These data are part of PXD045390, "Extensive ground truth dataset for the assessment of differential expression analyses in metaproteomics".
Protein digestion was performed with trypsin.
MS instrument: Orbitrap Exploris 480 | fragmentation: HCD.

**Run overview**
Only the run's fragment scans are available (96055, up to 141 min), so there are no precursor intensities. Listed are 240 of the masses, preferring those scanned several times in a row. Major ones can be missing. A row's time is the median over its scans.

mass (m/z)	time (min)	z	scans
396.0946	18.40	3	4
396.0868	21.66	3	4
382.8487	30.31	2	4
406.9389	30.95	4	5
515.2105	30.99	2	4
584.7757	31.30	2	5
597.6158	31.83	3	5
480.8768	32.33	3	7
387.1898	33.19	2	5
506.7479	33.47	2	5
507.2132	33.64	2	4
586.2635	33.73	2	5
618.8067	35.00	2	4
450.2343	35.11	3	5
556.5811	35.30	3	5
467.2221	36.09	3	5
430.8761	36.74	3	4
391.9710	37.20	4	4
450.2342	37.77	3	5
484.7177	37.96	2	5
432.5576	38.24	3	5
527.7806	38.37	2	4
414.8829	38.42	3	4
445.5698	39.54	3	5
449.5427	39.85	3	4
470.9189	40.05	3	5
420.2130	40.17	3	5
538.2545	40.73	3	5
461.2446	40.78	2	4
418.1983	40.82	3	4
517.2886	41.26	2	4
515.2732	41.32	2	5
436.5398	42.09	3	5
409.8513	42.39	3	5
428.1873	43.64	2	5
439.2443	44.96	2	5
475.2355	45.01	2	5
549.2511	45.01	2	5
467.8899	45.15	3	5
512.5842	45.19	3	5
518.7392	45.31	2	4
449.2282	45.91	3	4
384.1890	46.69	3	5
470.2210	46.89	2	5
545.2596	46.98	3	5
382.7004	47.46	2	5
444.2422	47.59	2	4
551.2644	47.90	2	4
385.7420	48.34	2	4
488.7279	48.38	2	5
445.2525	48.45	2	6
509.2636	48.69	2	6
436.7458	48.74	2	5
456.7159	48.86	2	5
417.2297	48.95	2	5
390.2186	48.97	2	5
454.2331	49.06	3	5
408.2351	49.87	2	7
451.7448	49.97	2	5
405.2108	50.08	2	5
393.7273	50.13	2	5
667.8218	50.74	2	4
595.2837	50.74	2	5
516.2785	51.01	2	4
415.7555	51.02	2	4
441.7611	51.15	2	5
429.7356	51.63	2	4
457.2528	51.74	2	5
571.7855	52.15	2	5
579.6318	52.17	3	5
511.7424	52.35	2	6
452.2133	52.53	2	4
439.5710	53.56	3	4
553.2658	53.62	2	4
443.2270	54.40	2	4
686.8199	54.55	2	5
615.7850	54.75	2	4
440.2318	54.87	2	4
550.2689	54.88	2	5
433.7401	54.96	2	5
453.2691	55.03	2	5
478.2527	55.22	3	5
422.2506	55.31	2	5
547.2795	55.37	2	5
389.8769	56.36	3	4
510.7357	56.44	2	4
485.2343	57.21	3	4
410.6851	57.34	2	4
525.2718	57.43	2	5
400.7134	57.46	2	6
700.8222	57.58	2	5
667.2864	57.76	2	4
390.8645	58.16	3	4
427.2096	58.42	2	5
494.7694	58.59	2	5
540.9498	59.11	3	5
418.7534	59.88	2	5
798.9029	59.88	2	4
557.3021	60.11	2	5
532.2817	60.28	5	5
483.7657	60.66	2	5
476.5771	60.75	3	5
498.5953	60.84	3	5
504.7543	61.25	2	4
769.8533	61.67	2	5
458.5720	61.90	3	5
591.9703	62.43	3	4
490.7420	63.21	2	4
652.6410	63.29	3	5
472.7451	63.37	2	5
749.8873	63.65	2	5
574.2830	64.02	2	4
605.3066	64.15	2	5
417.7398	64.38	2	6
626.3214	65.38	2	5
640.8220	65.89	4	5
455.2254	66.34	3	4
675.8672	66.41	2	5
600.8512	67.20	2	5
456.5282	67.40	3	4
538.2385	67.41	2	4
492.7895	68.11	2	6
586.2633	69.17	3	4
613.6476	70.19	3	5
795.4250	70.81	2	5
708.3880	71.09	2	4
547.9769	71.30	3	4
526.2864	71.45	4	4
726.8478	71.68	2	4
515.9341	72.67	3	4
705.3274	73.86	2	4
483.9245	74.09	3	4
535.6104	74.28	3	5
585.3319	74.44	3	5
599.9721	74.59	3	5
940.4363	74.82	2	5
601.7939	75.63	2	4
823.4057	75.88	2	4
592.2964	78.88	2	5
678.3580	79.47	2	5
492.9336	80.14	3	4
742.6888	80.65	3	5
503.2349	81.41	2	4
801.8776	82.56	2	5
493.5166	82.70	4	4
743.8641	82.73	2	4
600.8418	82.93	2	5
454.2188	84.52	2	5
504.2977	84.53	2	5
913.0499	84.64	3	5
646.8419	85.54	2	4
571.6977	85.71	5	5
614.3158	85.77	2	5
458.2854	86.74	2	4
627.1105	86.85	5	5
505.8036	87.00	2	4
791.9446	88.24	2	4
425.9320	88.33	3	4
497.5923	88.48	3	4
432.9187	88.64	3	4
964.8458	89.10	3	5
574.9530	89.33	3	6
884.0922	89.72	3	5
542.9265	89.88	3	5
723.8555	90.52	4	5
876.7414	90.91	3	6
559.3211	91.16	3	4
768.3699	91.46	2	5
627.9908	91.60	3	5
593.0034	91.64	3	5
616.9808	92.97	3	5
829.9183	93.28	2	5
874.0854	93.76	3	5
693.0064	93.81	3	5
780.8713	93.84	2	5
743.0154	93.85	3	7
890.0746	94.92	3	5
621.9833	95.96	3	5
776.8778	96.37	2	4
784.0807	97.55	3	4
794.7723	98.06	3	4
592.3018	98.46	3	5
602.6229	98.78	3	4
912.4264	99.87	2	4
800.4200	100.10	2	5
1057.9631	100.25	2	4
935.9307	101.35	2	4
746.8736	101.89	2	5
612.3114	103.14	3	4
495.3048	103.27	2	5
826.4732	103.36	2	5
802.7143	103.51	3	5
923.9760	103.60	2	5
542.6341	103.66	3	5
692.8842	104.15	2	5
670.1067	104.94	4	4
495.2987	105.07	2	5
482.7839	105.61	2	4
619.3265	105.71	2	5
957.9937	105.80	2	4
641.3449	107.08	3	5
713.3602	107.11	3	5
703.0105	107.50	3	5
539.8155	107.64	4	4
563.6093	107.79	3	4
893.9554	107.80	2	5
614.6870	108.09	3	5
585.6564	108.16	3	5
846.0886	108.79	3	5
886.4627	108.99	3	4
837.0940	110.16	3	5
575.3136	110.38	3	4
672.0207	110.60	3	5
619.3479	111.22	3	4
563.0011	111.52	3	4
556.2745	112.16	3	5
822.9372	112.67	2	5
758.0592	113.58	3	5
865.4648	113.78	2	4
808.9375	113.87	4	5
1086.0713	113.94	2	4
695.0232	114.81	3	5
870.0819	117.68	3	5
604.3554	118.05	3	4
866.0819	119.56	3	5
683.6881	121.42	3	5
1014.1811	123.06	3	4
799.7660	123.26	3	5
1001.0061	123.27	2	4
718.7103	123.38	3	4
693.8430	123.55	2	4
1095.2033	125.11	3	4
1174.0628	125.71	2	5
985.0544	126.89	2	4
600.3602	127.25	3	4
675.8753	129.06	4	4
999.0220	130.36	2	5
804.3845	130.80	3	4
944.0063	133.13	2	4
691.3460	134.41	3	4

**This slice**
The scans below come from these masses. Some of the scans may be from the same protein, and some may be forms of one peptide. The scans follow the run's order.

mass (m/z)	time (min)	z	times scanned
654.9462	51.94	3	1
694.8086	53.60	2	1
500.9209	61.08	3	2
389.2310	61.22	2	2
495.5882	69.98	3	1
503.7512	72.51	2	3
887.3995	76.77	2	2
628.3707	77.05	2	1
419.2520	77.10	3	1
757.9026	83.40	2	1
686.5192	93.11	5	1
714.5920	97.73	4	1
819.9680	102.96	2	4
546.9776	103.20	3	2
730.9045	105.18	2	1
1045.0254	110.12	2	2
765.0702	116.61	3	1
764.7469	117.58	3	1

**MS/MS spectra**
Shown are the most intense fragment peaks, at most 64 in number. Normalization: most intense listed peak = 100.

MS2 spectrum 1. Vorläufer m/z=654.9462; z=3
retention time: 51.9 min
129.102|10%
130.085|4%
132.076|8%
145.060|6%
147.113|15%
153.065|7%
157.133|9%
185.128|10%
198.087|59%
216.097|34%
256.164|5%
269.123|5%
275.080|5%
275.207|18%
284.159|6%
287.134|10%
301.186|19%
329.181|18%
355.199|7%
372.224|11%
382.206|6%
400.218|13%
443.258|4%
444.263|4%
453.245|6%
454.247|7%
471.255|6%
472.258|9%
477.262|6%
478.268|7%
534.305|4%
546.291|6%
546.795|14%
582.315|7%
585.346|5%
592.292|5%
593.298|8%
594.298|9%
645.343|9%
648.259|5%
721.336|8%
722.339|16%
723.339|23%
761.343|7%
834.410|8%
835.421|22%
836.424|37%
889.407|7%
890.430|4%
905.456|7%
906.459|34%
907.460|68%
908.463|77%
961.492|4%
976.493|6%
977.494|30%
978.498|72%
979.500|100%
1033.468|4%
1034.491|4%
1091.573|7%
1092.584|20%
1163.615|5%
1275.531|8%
Candidate sequences:
1) NC(cam)DGKIPEC(cam)GALNDEDR (very likely, 90%)
Source protein: Methionine--tRNA ligase (metG, Q1MGG1, Rhizobium johnstonii)
Peak assignments:
b2: 275.080
y5: 648.259
y6: 761.343
y8: 889.407
y11: 1275.531

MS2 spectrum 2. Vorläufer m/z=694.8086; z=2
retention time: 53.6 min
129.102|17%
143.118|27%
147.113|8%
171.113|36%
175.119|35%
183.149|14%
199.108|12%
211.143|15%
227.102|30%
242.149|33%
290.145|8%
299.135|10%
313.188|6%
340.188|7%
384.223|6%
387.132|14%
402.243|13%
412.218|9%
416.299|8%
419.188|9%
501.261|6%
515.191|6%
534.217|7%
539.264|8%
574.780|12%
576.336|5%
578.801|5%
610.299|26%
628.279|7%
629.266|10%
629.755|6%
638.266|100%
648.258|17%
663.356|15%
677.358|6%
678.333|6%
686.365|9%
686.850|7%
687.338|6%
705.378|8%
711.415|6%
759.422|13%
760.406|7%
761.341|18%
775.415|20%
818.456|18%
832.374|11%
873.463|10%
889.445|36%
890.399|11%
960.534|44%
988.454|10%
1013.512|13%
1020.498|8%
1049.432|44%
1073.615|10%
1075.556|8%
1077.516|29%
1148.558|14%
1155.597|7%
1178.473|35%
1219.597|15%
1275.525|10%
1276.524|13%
Against scan 1, this peptide measures about 574.21 Da lighter. The peaks in common include scan 1's y5, y6 and y11.
Candidate sequences:
1) IPEC(cam)GALNDEDR (near certain, 99%)
Source protein: Methionine--tRNA ligase (metG, Q1MGG1, Rhizobium johnstonii)
Peak assignments:
y1: 175.119
a2: 183.149
b2: 211.143
y2: 290.145
b3: 340.188
int. PEC(cam): 387.132
y3: 419.188
int. PEC(cam)GA: 515.191
y4: 534.217
b6: 628.279
y11-H2O²⁺: 629.266
y11-NH3²⁺: 629.755
y11²⁺: 638.266
y5: 648.258
y6: 761.341
y7: 832.374
y9: 1049.432
y10: 1178.473
y11: 1275.525
y11 isotope: 1276.524
Likely also present: AVAAGM(ox)NPMDLKR, charge 2, m/z 695.35; its peaks: b2 171.113, b3 242.149, b4 313.188, y3 416.299, y6 759.422, y7 873.463, y8 1020.498, y9 1077.516, y10 1148.558, y11 1219.597

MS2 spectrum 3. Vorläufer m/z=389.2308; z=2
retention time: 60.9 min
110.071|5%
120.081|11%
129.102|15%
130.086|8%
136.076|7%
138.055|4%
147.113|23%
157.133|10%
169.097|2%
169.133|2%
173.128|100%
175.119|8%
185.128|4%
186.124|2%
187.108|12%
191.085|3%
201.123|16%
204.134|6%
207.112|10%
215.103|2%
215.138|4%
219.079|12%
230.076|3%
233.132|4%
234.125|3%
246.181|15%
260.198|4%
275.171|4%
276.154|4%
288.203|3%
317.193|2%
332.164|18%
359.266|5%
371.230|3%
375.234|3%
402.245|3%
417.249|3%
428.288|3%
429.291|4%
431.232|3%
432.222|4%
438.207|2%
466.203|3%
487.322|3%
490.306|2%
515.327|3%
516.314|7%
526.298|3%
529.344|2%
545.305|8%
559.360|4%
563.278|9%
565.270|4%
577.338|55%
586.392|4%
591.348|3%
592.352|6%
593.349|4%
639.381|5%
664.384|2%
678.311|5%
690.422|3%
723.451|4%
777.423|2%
Candidate sequences:
1) SLSMIVK (very likely, 95%)
Source protein: Methionine--tRNA ligase (metG, Q1MGG1, Rhizobium johnstonii)
Peak assignments:
y1-H2O: 129.102
y1-NH3: 130.086
y1: 147.113
a2: 173.128
int. SM-CO: 191.085
b2: 201.123
int. SM: 219.079
y2: 246.181
int. LSM: 332.164
y3: 359.266
int. SMIV: 431.232
y4: 490.306
y5: 577.338
y6: 690.422
Likely also present: IGGDVHVLVAGK, charge 3, m/z 388.90; its peaks: y2 204.134, y3 275.171, y5 487.322, y6 586.392, y7 723.451

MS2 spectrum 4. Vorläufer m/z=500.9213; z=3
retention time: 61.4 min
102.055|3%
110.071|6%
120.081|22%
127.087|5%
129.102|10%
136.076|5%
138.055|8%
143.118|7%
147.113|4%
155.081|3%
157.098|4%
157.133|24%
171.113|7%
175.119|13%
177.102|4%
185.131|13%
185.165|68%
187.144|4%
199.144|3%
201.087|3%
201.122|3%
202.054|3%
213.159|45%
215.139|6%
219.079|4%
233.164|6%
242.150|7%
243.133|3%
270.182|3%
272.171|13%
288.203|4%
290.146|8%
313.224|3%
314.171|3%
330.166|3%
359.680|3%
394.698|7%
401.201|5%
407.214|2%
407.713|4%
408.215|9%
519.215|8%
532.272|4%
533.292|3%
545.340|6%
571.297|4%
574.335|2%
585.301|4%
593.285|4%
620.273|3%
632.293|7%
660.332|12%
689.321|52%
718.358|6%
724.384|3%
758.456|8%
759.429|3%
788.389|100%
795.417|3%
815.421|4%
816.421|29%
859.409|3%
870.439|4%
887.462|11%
Candidate sequences:
1) AM(ox)LAEVDALHASTR (very likely, 90%)
Source protein: Methionine--tRNA ligase (metG, Q1MGG1, Rhizobium johnstonii)
Peak assignments:
E immonium: 102.055
H immonium: 110.071
b2-CH4SO: 155.081
y1: 175.119
b2: 219.079
y5: 571.297
y11²⁺: 585.301
y8: 870.439
Likely also present: IVVGLNDDR, charge 2, m/z 500.77; its peaks: b2 213.159, y2 290.146, y4 519.215, y6 689.321, y7 788.389, y8 887.462

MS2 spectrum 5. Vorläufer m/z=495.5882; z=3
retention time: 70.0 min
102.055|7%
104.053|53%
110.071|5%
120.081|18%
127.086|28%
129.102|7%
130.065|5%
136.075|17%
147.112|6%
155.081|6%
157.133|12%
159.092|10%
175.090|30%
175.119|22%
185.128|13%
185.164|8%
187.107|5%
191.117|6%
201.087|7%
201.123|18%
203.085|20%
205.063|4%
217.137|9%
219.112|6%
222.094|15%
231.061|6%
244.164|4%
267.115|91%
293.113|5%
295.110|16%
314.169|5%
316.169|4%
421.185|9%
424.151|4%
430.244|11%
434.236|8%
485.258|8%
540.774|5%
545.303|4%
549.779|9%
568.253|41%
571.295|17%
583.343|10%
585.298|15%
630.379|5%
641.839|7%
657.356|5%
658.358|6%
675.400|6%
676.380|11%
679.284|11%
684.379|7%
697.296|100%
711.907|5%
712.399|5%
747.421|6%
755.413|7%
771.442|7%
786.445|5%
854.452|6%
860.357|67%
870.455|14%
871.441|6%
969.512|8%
Compared with scan 4, the neutral mass is about 16.00 Da lighter. The peaks in common include that scan's y1, y5 and y11²⁺. Shifted by that mass: that scan's b2 to 203.085.
Candidate sequences:
1) AMLAEVDALHASTR (near certain, 99%)
Source protein: Methionine--tRNA ligase (metG, Q1MGG1, Rhizobium johnstonii)
Peak assignments:
E immonium: 102.055
M immonium: 104.053
H immonium: 110.071
a2: 175.090
y1: 175.119
b2: 203.085
int. LAE: 314.169
b3: 316.169
y4: 434.236
y9²⁺: 485.258
y10-H2O²⁺: 540.774
y10²⁺: 549.779
y5: 571.295
y11²⁺: 585.298
y12²⁺: 641.839
y6: 684.379
y7: 755.413
y9: 969.512
Likely also present: MYEFMDR, charge 2, m/z 496.20; its peaks: b2 295.110, y3 421.185, b3 424.151, y4 568.253, y5 697.296, y6 860.357

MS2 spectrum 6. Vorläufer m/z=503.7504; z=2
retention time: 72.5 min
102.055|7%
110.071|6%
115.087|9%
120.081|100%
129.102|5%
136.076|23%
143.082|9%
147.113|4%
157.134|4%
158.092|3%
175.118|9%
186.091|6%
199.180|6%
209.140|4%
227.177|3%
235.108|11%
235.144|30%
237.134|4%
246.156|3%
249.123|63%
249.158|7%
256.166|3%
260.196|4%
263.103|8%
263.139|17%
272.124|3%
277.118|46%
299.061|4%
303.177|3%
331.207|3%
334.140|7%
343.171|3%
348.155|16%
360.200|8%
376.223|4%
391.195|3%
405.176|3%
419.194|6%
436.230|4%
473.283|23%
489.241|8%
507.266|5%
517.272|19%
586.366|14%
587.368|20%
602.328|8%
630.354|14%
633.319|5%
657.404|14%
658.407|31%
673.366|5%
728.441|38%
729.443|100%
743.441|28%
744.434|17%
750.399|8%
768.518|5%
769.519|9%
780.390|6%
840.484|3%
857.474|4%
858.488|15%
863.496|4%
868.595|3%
Candidate sequences:
1) DFAALGEAGR (very likely, 95%)
Source protein: Methionine--tRNA ligase (metG, Q1MGG1, Rhizobium johnstonii)
Peak assignments:
E immonium: 102.055
F immonium: 120.081
y1-NH3: 158.092
y1: 175.118
a2: 235.108
b2: 263.103
y3: 303.177
b3: 334.140
b4: 405.176
y5: 489.241
y6: 602.328
y7: 673.366
Likely also present: FEAAILNAR, charge 2, m/z 502.78; its peaks: y2 246.156, b2 277.118, b3 348.155, y3 360.200, b4 419.194, y4 473.283, y5 586.366, y6 657.404, y7 728.441

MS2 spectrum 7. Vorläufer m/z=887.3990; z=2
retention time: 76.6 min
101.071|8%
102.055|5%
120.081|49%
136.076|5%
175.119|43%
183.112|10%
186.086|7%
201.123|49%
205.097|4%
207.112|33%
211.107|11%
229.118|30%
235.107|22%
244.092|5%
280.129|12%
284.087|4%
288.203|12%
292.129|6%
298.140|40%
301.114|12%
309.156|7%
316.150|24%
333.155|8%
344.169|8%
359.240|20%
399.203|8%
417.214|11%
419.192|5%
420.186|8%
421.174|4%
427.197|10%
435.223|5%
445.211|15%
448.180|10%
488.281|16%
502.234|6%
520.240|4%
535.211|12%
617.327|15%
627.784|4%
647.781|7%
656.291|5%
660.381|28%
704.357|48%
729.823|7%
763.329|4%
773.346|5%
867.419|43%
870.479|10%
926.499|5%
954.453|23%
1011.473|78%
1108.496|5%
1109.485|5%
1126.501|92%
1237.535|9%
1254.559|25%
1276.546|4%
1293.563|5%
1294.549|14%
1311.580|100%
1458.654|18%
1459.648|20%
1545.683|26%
Candidate sequences:
1) EVSFGQDGSYSEEAIR (near certain, 99%)
Source protein: Methionine--tRNA ligase (metG, Q1MGG1, Rhizobium johnstonii)
Peak assignments:
Q immonium: 101.071
a1: 102.055
F immonium: 120.081
Y immonium: 136.076
y1: 175.119
int. GQ: 186.086
a2: 201.123
int. FG: 205.097
int. SF-CO: 207.112
b2-H2O: 211.107
b2: 229.118
int. SF: 235.107
int. QD: 244.092
y2: 288.203
int. SFG: 292.129
b3-H2O: 298.140
int. GQD: 301.114
b3: 316.150
int. FGQ: 333.155
y3: 359.240
int. SFGQ: 420.186
b4-H2O: 445.211
int. FGQD: 448.180
y4: 488.281
b5-H2O: 502.234
b5: 520.240
y5: 617.327
y11²⁺: 627.784
y12-NH3²⁺: 647.781
y12²⁺: 656.291
y6: 704.357
y13²⁺: 729.823
b7: 763.329
y14²⁺: 773.346
y7: 867.419
y8: 954.453
y9: 1011.473
y10-H2O: 1108.496
y10: 1126.501
y11-NH3: 1237.535
y11: 1254.559
y12-H2O: 1293.563
y12-NH3: 1294.549
y12: 1311.580
y13: 1458.654
y13 isotope: 1459.648
y14: 1545.683

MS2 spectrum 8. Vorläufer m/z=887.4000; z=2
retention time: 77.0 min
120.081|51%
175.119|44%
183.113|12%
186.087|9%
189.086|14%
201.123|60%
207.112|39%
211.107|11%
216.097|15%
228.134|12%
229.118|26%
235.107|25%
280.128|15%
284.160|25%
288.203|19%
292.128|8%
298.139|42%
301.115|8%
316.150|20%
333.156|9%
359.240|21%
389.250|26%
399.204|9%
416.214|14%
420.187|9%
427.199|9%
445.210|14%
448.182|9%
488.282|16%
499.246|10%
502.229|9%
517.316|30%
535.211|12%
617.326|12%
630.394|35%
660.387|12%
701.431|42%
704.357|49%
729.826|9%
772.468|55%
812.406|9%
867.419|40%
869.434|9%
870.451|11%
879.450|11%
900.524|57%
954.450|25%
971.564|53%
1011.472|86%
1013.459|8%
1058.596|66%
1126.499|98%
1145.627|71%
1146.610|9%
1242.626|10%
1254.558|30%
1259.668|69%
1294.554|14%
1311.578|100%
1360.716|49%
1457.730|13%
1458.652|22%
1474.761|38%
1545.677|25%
Same precursor as scan 7 and at about the same time. The peaks in common include that scan's y8, y9, y10, y11, y12, y13, y13²⁺ and y14.
Candidate sequences:
1) EVSFGQDGSYSEEAIR (near certain, 99%)
Source protein: Methionine--tRNA ligase (metG, Q1MGG1, Rhizobium johnstonii)
Peak assignments:
F immonium: 120.081
y1: 175.119
int. GQ: 186.087
a2: 201.123
int. SF-CO: 207.112
b2-H2O: 211.107
b2: 229.118
int. SF: 235.107
y2: 288.203
int. SFG: 292.128
b3-H2O: 298.139
int. GQD: 301.115
b3: 316.150
int. FGQ: 333.156
y3: 359.240
int. SFGQ: 420.187
b4-H2O: 445.210
int. FGQD: 448.182
y4: 488.282
b5-H2O: 502.229
y5: 617.326
y6: 704.357
y13²⁺: 729.826
y7: 867.419
y8: 954.450
y9: 1011.472
y10: 1126.499
y11: 1254.558
y12-NH3: 1294.554
y12: 1311.578
y13: 1458.652
y14: 1545.677

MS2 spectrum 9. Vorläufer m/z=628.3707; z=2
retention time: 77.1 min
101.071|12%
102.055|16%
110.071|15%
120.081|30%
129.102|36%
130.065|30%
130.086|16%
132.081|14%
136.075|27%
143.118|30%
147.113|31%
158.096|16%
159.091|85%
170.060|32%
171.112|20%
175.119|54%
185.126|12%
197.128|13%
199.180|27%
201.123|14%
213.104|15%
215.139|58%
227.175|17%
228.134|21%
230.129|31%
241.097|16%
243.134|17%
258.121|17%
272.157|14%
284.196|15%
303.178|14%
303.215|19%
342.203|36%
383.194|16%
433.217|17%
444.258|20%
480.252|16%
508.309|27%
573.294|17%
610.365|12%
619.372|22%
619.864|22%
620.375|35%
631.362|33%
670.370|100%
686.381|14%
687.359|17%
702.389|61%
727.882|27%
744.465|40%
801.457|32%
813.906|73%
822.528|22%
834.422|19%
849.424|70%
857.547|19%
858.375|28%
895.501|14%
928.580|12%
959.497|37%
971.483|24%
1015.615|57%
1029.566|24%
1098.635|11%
Candidate sequences:
1) LLDLVAAAADKR (near certain, 99%)
Source protein: Methionine--tRNA ligase (metG, Q1MGG1, Rhizobium johnstonii)
Peak assignments:
y1: 175.119
a2: 199.180
b2: 227.175
int. LVA: 284.196
y2: 303.215
b3: 342.203
prec-H2O²⁺: 619.372
prec-NH3²⁺: 619.864
y7: 702.389
y8: 801.457
y10: 1029.566

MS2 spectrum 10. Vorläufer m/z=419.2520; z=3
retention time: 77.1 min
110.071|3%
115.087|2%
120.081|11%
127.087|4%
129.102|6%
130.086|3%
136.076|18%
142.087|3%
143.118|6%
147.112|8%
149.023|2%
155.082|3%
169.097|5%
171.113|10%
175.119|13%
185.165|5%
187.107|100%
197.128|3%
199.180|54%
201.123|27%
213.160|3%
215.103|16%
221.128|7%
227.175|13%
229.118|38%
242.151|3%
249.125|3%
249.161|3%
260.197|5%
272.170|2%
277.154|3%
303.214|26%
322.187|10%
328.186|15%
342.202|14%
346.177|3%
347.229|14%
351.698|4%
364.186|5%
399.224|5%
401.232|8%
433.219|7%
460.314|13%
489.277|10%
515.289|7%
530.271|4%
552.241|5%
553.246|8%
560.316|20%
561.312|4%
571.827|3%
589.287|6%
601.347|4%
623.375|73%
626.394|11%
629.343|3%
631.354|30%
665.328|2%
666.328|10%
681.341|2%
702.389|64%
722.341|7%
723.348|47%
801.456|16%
Same neutral mass as scan 9, in a different charge state and at about the same time. Recurring here: scan 9's b2, b3, y1, y2, y7 and y8.
Candidate sequences:
1) LLDLVAAAADKR (near certain, 99%)
Source protein: Methionine--tRNA ligase (metG, Q1MGG1, Rhizobium johnstonii)
Peak assignments:
y1: 175.119
a2: 199.180
b2: 227.175
int. VAA: 242.151
y2: 303.214
int. DLV: 328.186
b3: 342.202
y7²⁺: 351.698
int. DLVA: 399.224
y8²⁺: 401.232
y4: 489.277
y10²⁺: 515.289
y5: 560.316
y11²⁺: 571.827
y6: 631.354
y7: 702.389
y8: 801.456
Likely also present: RFEPVPQLLR, charge 3, m/z 418.92; its peaks: b3 433.219, b4 530.271, y5 626.394, b5 629.343

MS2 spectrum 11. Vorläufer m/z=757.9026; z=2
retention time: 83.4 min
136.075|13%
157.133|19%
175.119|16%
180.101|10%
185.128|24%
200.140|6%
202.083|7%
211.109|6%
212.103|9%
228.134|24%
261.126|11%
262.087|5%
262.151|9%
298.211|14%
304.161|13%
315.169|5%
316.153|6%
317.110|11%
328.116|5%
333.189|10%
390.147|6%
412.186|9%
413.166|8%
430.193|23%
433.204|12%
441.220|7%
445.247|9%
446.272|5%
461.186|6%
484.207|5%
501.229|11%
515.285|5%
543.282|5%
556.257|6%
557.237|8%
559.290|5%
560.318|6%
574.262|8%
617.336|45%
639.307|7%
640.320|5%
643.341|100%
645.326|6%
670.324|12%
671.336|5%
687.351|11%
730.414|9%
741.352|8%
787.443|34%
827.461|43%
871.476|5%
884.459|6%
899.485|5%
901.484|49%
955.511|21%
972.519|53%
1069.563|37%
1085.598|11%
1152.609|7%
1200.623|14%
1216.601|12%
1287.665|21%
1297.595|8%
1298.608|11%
Candidate sequences:
1) INSDLANGIGNLASR (near certain, 99%)
Source protein: Methionine--tRNA ligase (metG, Q1MGG1, Rhizobium johnstonii)
Peak assignments:
y1: 175.119
a2: 200.140
int. NS: 202.083
b2-NH3: 211.109
b2: 228.134
y2: 262.151
b3: 315.169
int. SDL: 316.153
int. NSD: 317.110
y3: 333.189
b4-H2O: 412.186
b4-NH3: 413.166
b4: 430.193
y4: 446.272
a5: 515.285
b5: 543.282
y5: 560.318
y6: 617.336
y7: 730.414
y8: 787.443
y9-NH3: 884.459
y9: 901.484
y10: 972.519
y11: 1085.598
y12: 1200.623
y13: 1287.665
Likely also present: AIIM(ox)NQALPIEER, charge 2, m/z 757.40; its peaks: b2 185.128, b3 298.211, y2 304.161, y3 433.204, b4 445.247, b5 559.290, y5 643.341, b6 687.351, y7 827.461, b8 871.476, y9 1069.563, y10 1216.601

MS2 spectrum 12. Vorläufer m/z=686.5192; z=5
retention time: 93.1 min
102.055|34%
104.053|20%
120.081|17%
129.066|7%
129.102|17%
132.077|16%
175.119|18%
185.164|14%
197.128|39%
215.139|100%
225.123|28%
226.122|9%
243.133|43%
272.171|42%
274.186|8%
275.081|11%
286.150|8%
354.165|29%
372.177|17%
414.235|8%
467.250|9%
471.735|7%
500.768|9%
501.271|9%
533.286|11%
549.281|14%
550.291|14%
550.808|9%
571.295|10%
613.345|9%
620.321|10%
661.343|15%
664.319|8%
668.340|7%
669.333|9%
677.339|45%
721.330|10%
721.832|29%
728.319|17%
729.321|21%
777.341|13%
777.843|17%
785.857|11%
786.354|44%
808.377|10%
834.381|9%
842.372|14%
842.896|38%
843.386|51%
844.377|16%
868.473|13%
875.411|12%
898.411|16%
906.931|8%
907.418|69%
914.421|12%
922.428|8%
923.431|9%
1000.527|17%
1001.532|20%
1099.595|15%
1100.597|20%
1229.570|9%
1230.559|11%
Candidate sequences: none found
A peptide near this m/z would explain some peaks: EIELEDKFENMGAQM(ox)VR, charge 3, m/z 685.65; its peaks: y1 175.119, b2 243.133, y2 274.186, b3 372.177, y4 549.281, y5 620.321, y6 677.339, y7 808.377, y8 922.428

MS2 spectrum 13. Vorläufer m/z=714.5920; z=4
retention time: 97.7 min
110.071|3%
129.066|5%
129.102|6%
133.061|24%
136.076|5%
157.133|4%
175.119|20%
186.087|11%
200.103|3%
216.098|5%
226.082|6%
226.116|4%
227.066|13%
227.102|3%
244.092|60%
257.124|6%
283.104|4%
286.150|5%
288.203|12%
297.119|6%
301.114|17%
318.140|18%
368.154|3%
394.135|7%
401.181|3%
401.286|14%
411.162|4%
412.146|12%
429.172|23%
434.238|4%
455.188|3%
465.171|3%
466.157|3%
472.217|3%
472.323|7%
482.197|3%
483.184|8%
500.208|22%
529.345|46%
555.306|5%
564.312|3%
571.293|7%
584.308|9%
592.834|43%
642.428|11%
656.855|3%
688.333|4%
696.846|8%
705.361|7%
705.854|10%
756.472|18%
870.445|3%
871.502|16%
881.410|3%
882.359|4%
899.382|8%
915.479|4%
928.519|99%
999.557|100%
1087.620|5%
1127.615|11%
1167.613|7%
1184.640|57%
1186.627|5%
Candidate sequences:
1) IPEC(cam)GALNDEDRAMLAEVDALHASTR isolated at M+1 (toss-up, 40%)
2) something else (toss-up, 60%)
Source protein: Methionine--tRNA ligase (metG, Q1MGG1, Rhizobium johnstonii), if the peptide is right
Peak assignments:
H immonium: 110.071
y1: 175.119
y5²⁺: 286.150
y4: 434.238
b4-H2O: 482.197
b4: 500.208
y5: 571.293
y8: 870.445

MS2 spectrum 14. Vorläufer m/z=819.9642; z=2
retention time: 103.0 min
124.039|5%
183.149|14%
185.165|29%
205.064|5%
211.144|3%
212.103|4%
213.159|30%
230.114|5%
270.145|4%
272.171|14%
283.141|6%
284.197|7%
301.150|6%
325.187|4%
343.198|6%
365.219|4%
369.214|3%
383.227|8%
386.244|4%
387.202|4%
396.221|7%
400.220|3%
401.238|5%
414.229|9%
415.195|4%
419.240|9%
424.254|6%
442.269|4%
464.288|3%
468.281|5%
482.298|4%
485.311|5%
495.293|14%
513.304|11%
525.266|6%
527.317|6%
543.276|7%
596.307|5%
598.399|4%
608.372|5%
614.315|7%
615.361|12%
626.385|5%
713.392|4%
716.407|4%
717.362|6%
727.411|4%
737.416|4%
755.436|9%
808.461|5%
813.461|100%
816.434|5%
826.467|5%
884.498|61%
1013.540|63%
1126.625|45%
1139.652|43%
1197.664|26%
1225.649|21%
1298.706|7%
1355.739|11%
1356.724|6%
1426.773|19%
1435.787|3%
Candidate sequences:
1) LVAGTALEAPTPVFPR (near certain, 99%)
Source protein: Methionine--tRNA ligase (metG, Q1MGG1, Rhizobium johnstonii)
Peak assignments:
a2: 185.165
int. AGT-H2O: 212.103
b2: 213.159
int. AGT: 230.114
int. APT: 270.145
y2: 272.171
b3: 284.197
int. AGTA: 301.150
int. GTAL: 343.198
y3: 419.240
b5-H2O: 424.254
b5: 442.269
a6: 485.311
b6-H2O: 495.293
b6: 513.304
b7-H2O: 608.372
y5: 615.361
b7: 626.385
y6: 716.407
b8-H2O: 737.416
b8: 755.436
b9-H2O: 808.461
y7: 813.461
b9: 826.467
y8: 884.498
y9: 1013.540
y10: 1126.625
y11: 1197.664
y12: 1298.706
y13: 1355.739
y14: 1426.773

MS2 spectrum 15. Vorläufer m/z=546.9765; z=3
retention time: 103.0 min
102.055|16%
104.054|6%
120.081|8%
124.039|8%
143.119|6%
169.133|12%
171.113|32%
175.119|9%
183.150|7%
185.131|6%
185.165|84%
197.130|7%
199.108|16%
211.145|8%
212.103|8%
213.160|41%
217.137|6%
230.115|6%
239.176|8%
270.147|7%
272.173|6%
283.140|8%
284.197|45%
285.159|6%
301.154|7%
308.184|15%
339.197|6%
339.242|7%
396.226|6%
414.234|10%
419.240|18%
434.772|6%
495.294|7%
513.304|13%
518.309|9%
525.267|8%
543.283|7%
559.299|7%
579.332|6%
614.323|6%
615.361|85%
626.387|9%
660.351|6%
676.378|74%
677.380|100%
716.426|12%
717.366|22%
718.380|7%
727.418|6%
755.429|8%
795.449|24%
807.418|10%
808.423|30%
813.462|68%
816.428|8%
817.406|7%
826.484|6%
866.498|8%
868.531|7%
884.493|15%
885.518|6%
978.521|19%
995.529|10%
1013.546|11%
Same neutral mass as scan 14, at another charge and at about the same time. The peaks in common include scan 14's b7, b8, y2, y3, y5, y7, y8 and y9.
Candidate sequences:
1) LVAGTALEAPTPVFPR (near certain, 99%)
Source protein: Methionine--tRNA ligase (metG, Q1MGG1, Rhizobium johnstonii)
Peak assignments:
E immonium: 102.055
F immonium: 120.081
int. VA-CO: 143.119
int. PV-CO: 169.133
int. VA: 171.113
y1: 175.119
a2: 185.165
int. PV: 197.130
int. PT: 199.108
int. AGT-H2O: 212.103
b2: 213.160
int. AGT: 230.115
int. APT: 270.147
y2: 272.173
b3: 284.197
y5²⁺: 308.184
y3: 419.240
b6-H2O: 495.294
b6: 513.304
y4: 518.309
y5: 615.361
b7: 626.387
b8: 755.429
y7-H2O: 795.449
y7: 813.462
y8: 884.493
y9-H2O: 995.529
y9: 1013.546

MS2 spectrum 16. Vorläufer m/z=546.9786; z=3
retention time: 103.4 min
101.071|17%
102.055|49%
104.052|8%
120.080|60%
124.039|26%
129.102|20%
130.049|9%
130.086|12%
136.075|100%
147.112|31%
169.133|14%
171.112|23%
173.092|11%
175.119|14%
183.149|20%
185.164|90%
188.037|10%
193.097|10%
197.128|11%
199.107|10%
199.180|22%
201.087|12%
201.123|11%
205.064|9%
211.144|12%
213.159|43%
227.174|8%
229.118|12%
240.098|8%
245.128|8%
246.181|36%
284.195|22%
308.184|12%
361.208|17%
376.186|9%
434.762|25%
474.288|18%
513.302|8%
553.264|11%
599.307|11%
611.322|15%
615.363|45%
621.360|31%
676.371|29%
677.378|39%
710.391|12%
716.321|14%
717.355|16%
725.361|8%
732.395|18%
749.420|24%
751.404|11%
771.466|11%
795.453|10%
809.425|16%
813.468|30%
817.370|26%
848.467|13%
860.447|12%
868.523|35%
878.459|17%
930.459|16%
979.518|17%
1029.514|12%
The same neutral mass as scan 14, in a different charge state and at about the same time. The peaks in common include that scan's b2, b3, b6, y5 and y7.
Candidate sequences:
1) LVAGTALEAPTPVFPR (very likely, 90%)
Source protein: Methionine--tRNA ligase (metG, Q1MGG1, Rhizobium johnstonii)
Peak assignments:
E immonium: 102.055
F immonium: 120.080
y1: 175.119
a2: 185.164
b2: 213.159
b3: 284.195
y5²⁺: 308.184
b6: 513.302
y5: 615.363
y7-H2O: 795.453
y7: 813.468
Likely also present: LVEAEGYEQFLDVK, charge 3, m/z 547.28; its peaks: y1 147.112, y2 246.181, y3 361.208, y4 474.288, b6 599.307, y5 621.360, y6 749.420, y7 878.459

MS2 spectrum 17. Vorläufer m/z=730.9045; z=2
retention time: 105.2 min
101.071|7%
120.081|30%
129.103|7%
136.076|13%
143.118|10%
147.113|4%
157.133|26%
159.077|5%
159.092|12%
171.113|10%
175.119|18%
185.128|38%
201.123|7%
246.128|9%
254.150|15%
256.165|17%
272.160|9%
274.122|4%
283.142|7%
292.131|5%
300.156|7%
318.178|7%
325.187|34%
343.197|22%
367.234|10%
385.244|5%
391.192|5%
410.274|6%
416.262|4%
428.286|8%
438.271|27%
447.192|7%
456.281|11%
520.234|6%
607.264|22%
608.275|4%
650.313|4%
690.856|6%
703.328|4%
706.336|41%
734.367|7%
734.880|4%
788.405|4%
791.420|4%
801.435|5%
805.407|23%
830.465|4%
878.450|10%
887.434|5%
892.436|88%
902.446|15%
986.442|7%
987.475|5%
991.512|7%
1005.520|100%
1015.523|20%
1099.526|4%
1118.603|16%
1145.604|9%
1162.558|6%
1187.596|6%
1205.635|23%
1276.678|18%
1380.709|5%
Candidate sequences:
1) ALASIISVVSETDR (near certain, 99%)
Source protein: Methionine--tRNA ligase (metG, Q1MGG1, Rhizobium johnstonii)
Peak assignments:
a2: 157.133
int. AS: 159.077
y1: 175.119
b2: 185.128
int. SI: 201.123
int. LAS-H2O: 254.150
b3: 256.165
int. LAS: 272.160
b4-H2O: 325.187
b4: 343.197
int. LASI: 385.244
y3: 391.192
a5: 428.286
b5-H2O: 438.271
b5: 456.281
y4: 520.234
y5: 607.264
y6: 706.336
y7: 805.407
y8: 892.436
y9: 1005.520
y10: 1118.603
y11: 1205.635
y12: 1276.678
Likely also present: AVFYQISPALLSHC(cam)ADAGLR, charge 3, m/z 730.38; its peaks: b2 171.113, b3 318.178, y4 416.262, y9 986.442, y10 1099.526, y13 1380.709

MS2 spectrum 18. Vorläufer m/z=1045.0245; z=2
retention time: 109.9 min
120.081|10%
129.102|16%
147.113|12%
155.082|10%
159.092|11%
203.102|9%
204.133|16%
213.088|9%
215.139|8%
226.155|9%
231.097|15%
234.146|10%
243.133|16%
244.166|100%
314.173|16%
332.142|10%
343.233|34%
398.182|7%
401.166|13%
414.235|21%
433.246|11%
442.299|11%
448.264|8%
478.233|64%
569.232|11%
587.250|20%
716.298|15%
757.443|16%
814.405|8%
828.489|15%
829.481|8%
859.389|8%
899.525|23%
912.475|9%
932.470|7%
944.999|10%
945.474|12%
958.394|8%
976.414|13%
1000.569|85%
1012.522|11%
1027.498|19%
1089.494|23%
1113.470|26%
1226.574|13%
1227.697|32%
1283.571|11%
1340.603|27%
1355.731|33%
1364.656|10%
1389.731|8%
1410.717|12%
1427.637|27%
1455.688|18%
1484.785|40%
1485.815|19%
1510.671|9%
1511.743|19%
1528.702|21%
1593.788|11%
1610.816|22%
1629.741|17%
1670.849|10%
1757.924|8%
Candidate sequences:
1) TETSWEQNITAADSLVVPK (near certain, 99%)
Source protein: Spermidine/putrescine-binding periplasmic protein ABC transporter component (gtsA, Q1M7Q4, Rhizobium johnstonii)
Peak assignments:
y1-H2O: 129.102
y1: 147.113
W immonium: 159.092
a2: 203.102
b2-H2O: 213.088
int. IT: 215.139
y2-H2O: 226.155
b2: 231.097
y2: 244.166
b3: 332.142
y3: 343.233
b4-H2O: 401.166
y4: 442.299
b5-H2O: 587.250
b6-H2O: 716.298
y7: 757.443
y8: 828.489
y9: 899.525
b8-H2O: 958.394
b8: 976.414
y10: 1000.569
b9: 1089.494
y12: 1227.697
y13: 1355.731
y14: 1484.785
b15-H2O: 1629.741
y15: 1670.849
y16: 1757.924
Likely also present: LEAFTTSGGLGTMC(cam)DTMLGK, charge 2, m/z 1045.48; its peaks: y2 204.133, b2 243.133, b3 314.173, y10 1113.470, y12 1283.571, y13 1340.603, y14 1427.637

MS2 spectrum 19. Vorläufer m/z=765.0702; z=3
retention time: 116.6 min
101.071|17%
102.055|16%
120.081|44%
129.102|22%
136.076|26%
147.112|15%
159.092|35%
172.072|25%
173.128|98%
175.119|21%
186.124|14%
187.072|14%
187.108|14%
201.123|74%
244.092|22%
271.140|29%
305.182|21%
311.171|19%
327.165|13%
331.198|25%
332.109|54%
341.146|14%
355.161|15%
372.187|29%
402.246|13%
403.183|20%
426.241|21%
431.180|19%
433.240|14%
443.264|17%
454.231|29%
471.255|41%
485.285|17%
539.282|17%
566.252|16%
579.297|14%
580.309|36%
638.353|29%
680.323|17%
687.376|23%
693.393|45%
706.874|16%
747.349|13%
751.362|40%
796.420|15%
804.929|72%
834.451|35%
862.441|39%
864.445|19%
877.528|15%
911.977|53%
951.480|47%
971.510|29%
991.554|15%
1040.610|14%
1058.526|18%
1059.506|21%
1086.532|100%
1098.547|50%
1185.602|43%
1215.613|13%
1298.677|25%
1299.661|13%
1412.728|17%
Candidate sequences:
1) SLGNVVDPVNLVN(deam)HFGLDQVR (near certain, 99%)
Source protein: Methionine--tRNA ligase (metG, Q1MGG1, Rhizobium johnstonii)
Peak assignments:
Q immonium: 101.071
F immonium: 120.081
int. GN: 172.072
a2: 173.128
y1: 175.119
b2: 201.123
int. DQ: 244.092
int. GNV: 271.140
int. PVN: 311.171
b4-NH3: 355.161
b4: 372.187
y3: 402.246
a5: 443.264
b5-NH3: 454.231
b5: 471.255
int. PVNLVN(deam): 638.353
y6: 687.376
y12²⁺: 706.874
y14-NH3²⁺: 796.420
y14²⁺: 804.929
y7: 834.451
y15²⁺: 862.441
b9-NH3: 864.445
y16²⁺: 911.977
y8: 971.510
y9: 1086.532
y10: 1185.602
y11: 1298.677
y12: 1412.728

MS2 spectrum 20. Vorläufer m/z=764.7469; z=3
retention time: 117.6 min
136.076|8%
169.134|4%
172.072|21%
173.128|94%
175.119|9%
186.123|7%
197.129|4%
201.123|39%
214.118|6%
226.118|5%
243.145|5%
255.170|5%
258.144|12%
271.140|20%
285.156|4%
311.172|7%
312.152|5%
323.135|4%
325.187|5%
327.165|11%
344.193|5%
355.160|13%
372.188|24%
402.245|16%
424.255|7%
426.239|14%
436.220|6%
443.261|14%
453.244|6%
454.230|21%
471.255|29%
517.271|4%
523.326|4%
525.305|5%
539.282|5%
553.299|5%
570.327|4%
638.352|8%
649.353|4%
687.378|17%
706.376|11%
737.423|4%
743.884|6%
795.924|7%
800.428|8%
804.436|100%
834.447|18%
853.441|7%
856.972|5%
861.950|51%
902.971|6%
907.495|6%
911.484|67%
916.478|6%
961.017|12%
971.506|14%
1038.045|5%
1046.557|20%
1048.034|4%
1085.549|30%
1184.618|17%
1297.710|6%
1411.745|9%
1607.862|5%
Compared with scan 19, this peptide measures about 0.97 Da lighter. Shared peaks include scan 19's b2, b4, b5, y1, y3, y6, y7 and y8. Shifted by that mass, divided by the ion's charge: scan 19's y9 to 1085.549, y10 to 1184.618, y11 to 1297.710, y12 to 1411.745, y12²⁺ to 706.376.
Candidate sequences:
1) SLGNVVDPVNLVNHFGLDQVR (very likely, 90%)
Source protein: Methionine--tRNA ligase (metG, Q1MGG1, Rhizobium johnstonii)
Peak assignments:
int. PV-CO: 169.134
int. GN: 172.072
a2: 173.128
y1: 175.119
int. NV-CO: 186.123
int. PV: 197.129
b2: 201.123
int. NV: 214.118
b3: 258.144
int. GNV: 271.140
int. LGN: 285.156
int. PVN: 311.172
y6²⁺: 344.193
b4-NH3: 355.160
b4: 372.188
y3: 402.245
int. PVNL: 424.255
a5: 443.261
b5-H2O: 453.244
b5-NH3: 454.230
b5: 471.255
y4: 517.271
int. PVNLV: 523.326
b6-NH3: 553.299
b6: 570.327
y11²⁺: 649.353
y6: 687.378
y12²⁺: 706.376
y14-NH3²⁺: 795.924
y14²⁺: 804.436
y7: 834.447
y15-NH3²⁺: 853.441
y15²⁺: 861.950
y16-NH3²⁺: 902.971
y16²⁺: 911.484
y17²⁺: 961.017
y8: 971.506
y19-NH3²⁺: 1038.045
y19²⁺: 1046.557
y9: 1085.549
y10: 1184.618
y11: 1297.710
y12: 1411.745
y14: 1607.862

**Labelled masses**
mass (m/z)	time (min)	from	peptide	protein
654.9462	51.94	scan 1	NC(cam)DGKIPEC(cam)GALNDEDR	metG
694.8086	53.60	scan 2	IPEC(cam)GALNDEDR	metG
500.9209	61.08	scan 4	AM(ox)LAEVDALHASTR	metG
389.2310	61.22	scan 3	SLSMIVK	metG
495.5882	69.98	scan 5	AMLAEVDALHASTR	metG
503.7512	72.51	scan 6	DFAALGEAGR	metG
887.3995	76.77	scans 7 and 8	EVSFGQDGSYSEEAIR	metG
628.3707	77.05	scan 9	LLDLVAAAADKR	metG
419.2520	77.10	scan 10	LLDLVAAAADKR	metG
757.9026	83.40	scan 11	INSDLANGIGNLASR	metG
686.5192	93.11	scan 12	unlabelled	-
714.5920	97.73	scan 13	IPEC(cam)GALNDEDRAMLAEVDALHASTR isolated at M+1 (only a guess)	metG, if the peptide is right
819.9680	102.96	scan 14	LVAGTALEAPTPVFPR	metG
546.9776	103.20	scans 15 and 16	LVAGTALEAPTPVFPR	metG
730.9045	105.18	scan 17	ALASIISVVSETDR	metG
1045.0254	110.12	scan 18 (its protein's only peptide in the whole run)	TETSWEQNITAADSLVVPK	gtsA (rests on one peptide)
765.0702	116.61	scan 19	SLGNVVDPVNLVN(deam)HFGLDQVR	metG
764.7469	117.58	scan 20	SLGNVVDPVNLVNHFGLDQVR	metG

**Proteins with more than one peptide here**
- Scans 1, 2, 3, 4, 5, 6, 7, 8, 9, 10, 11, 14, 15, 16, 17, 19 and 20: 11 peptides of Methionine--tRNA ligase (metG, Q1MGG1, Rhizobium johnstonii). These scans cover residues 306-326, 332-347, 350-402, 413-426 and 473-510 of its 516 residues. Scan 13 may belong here too.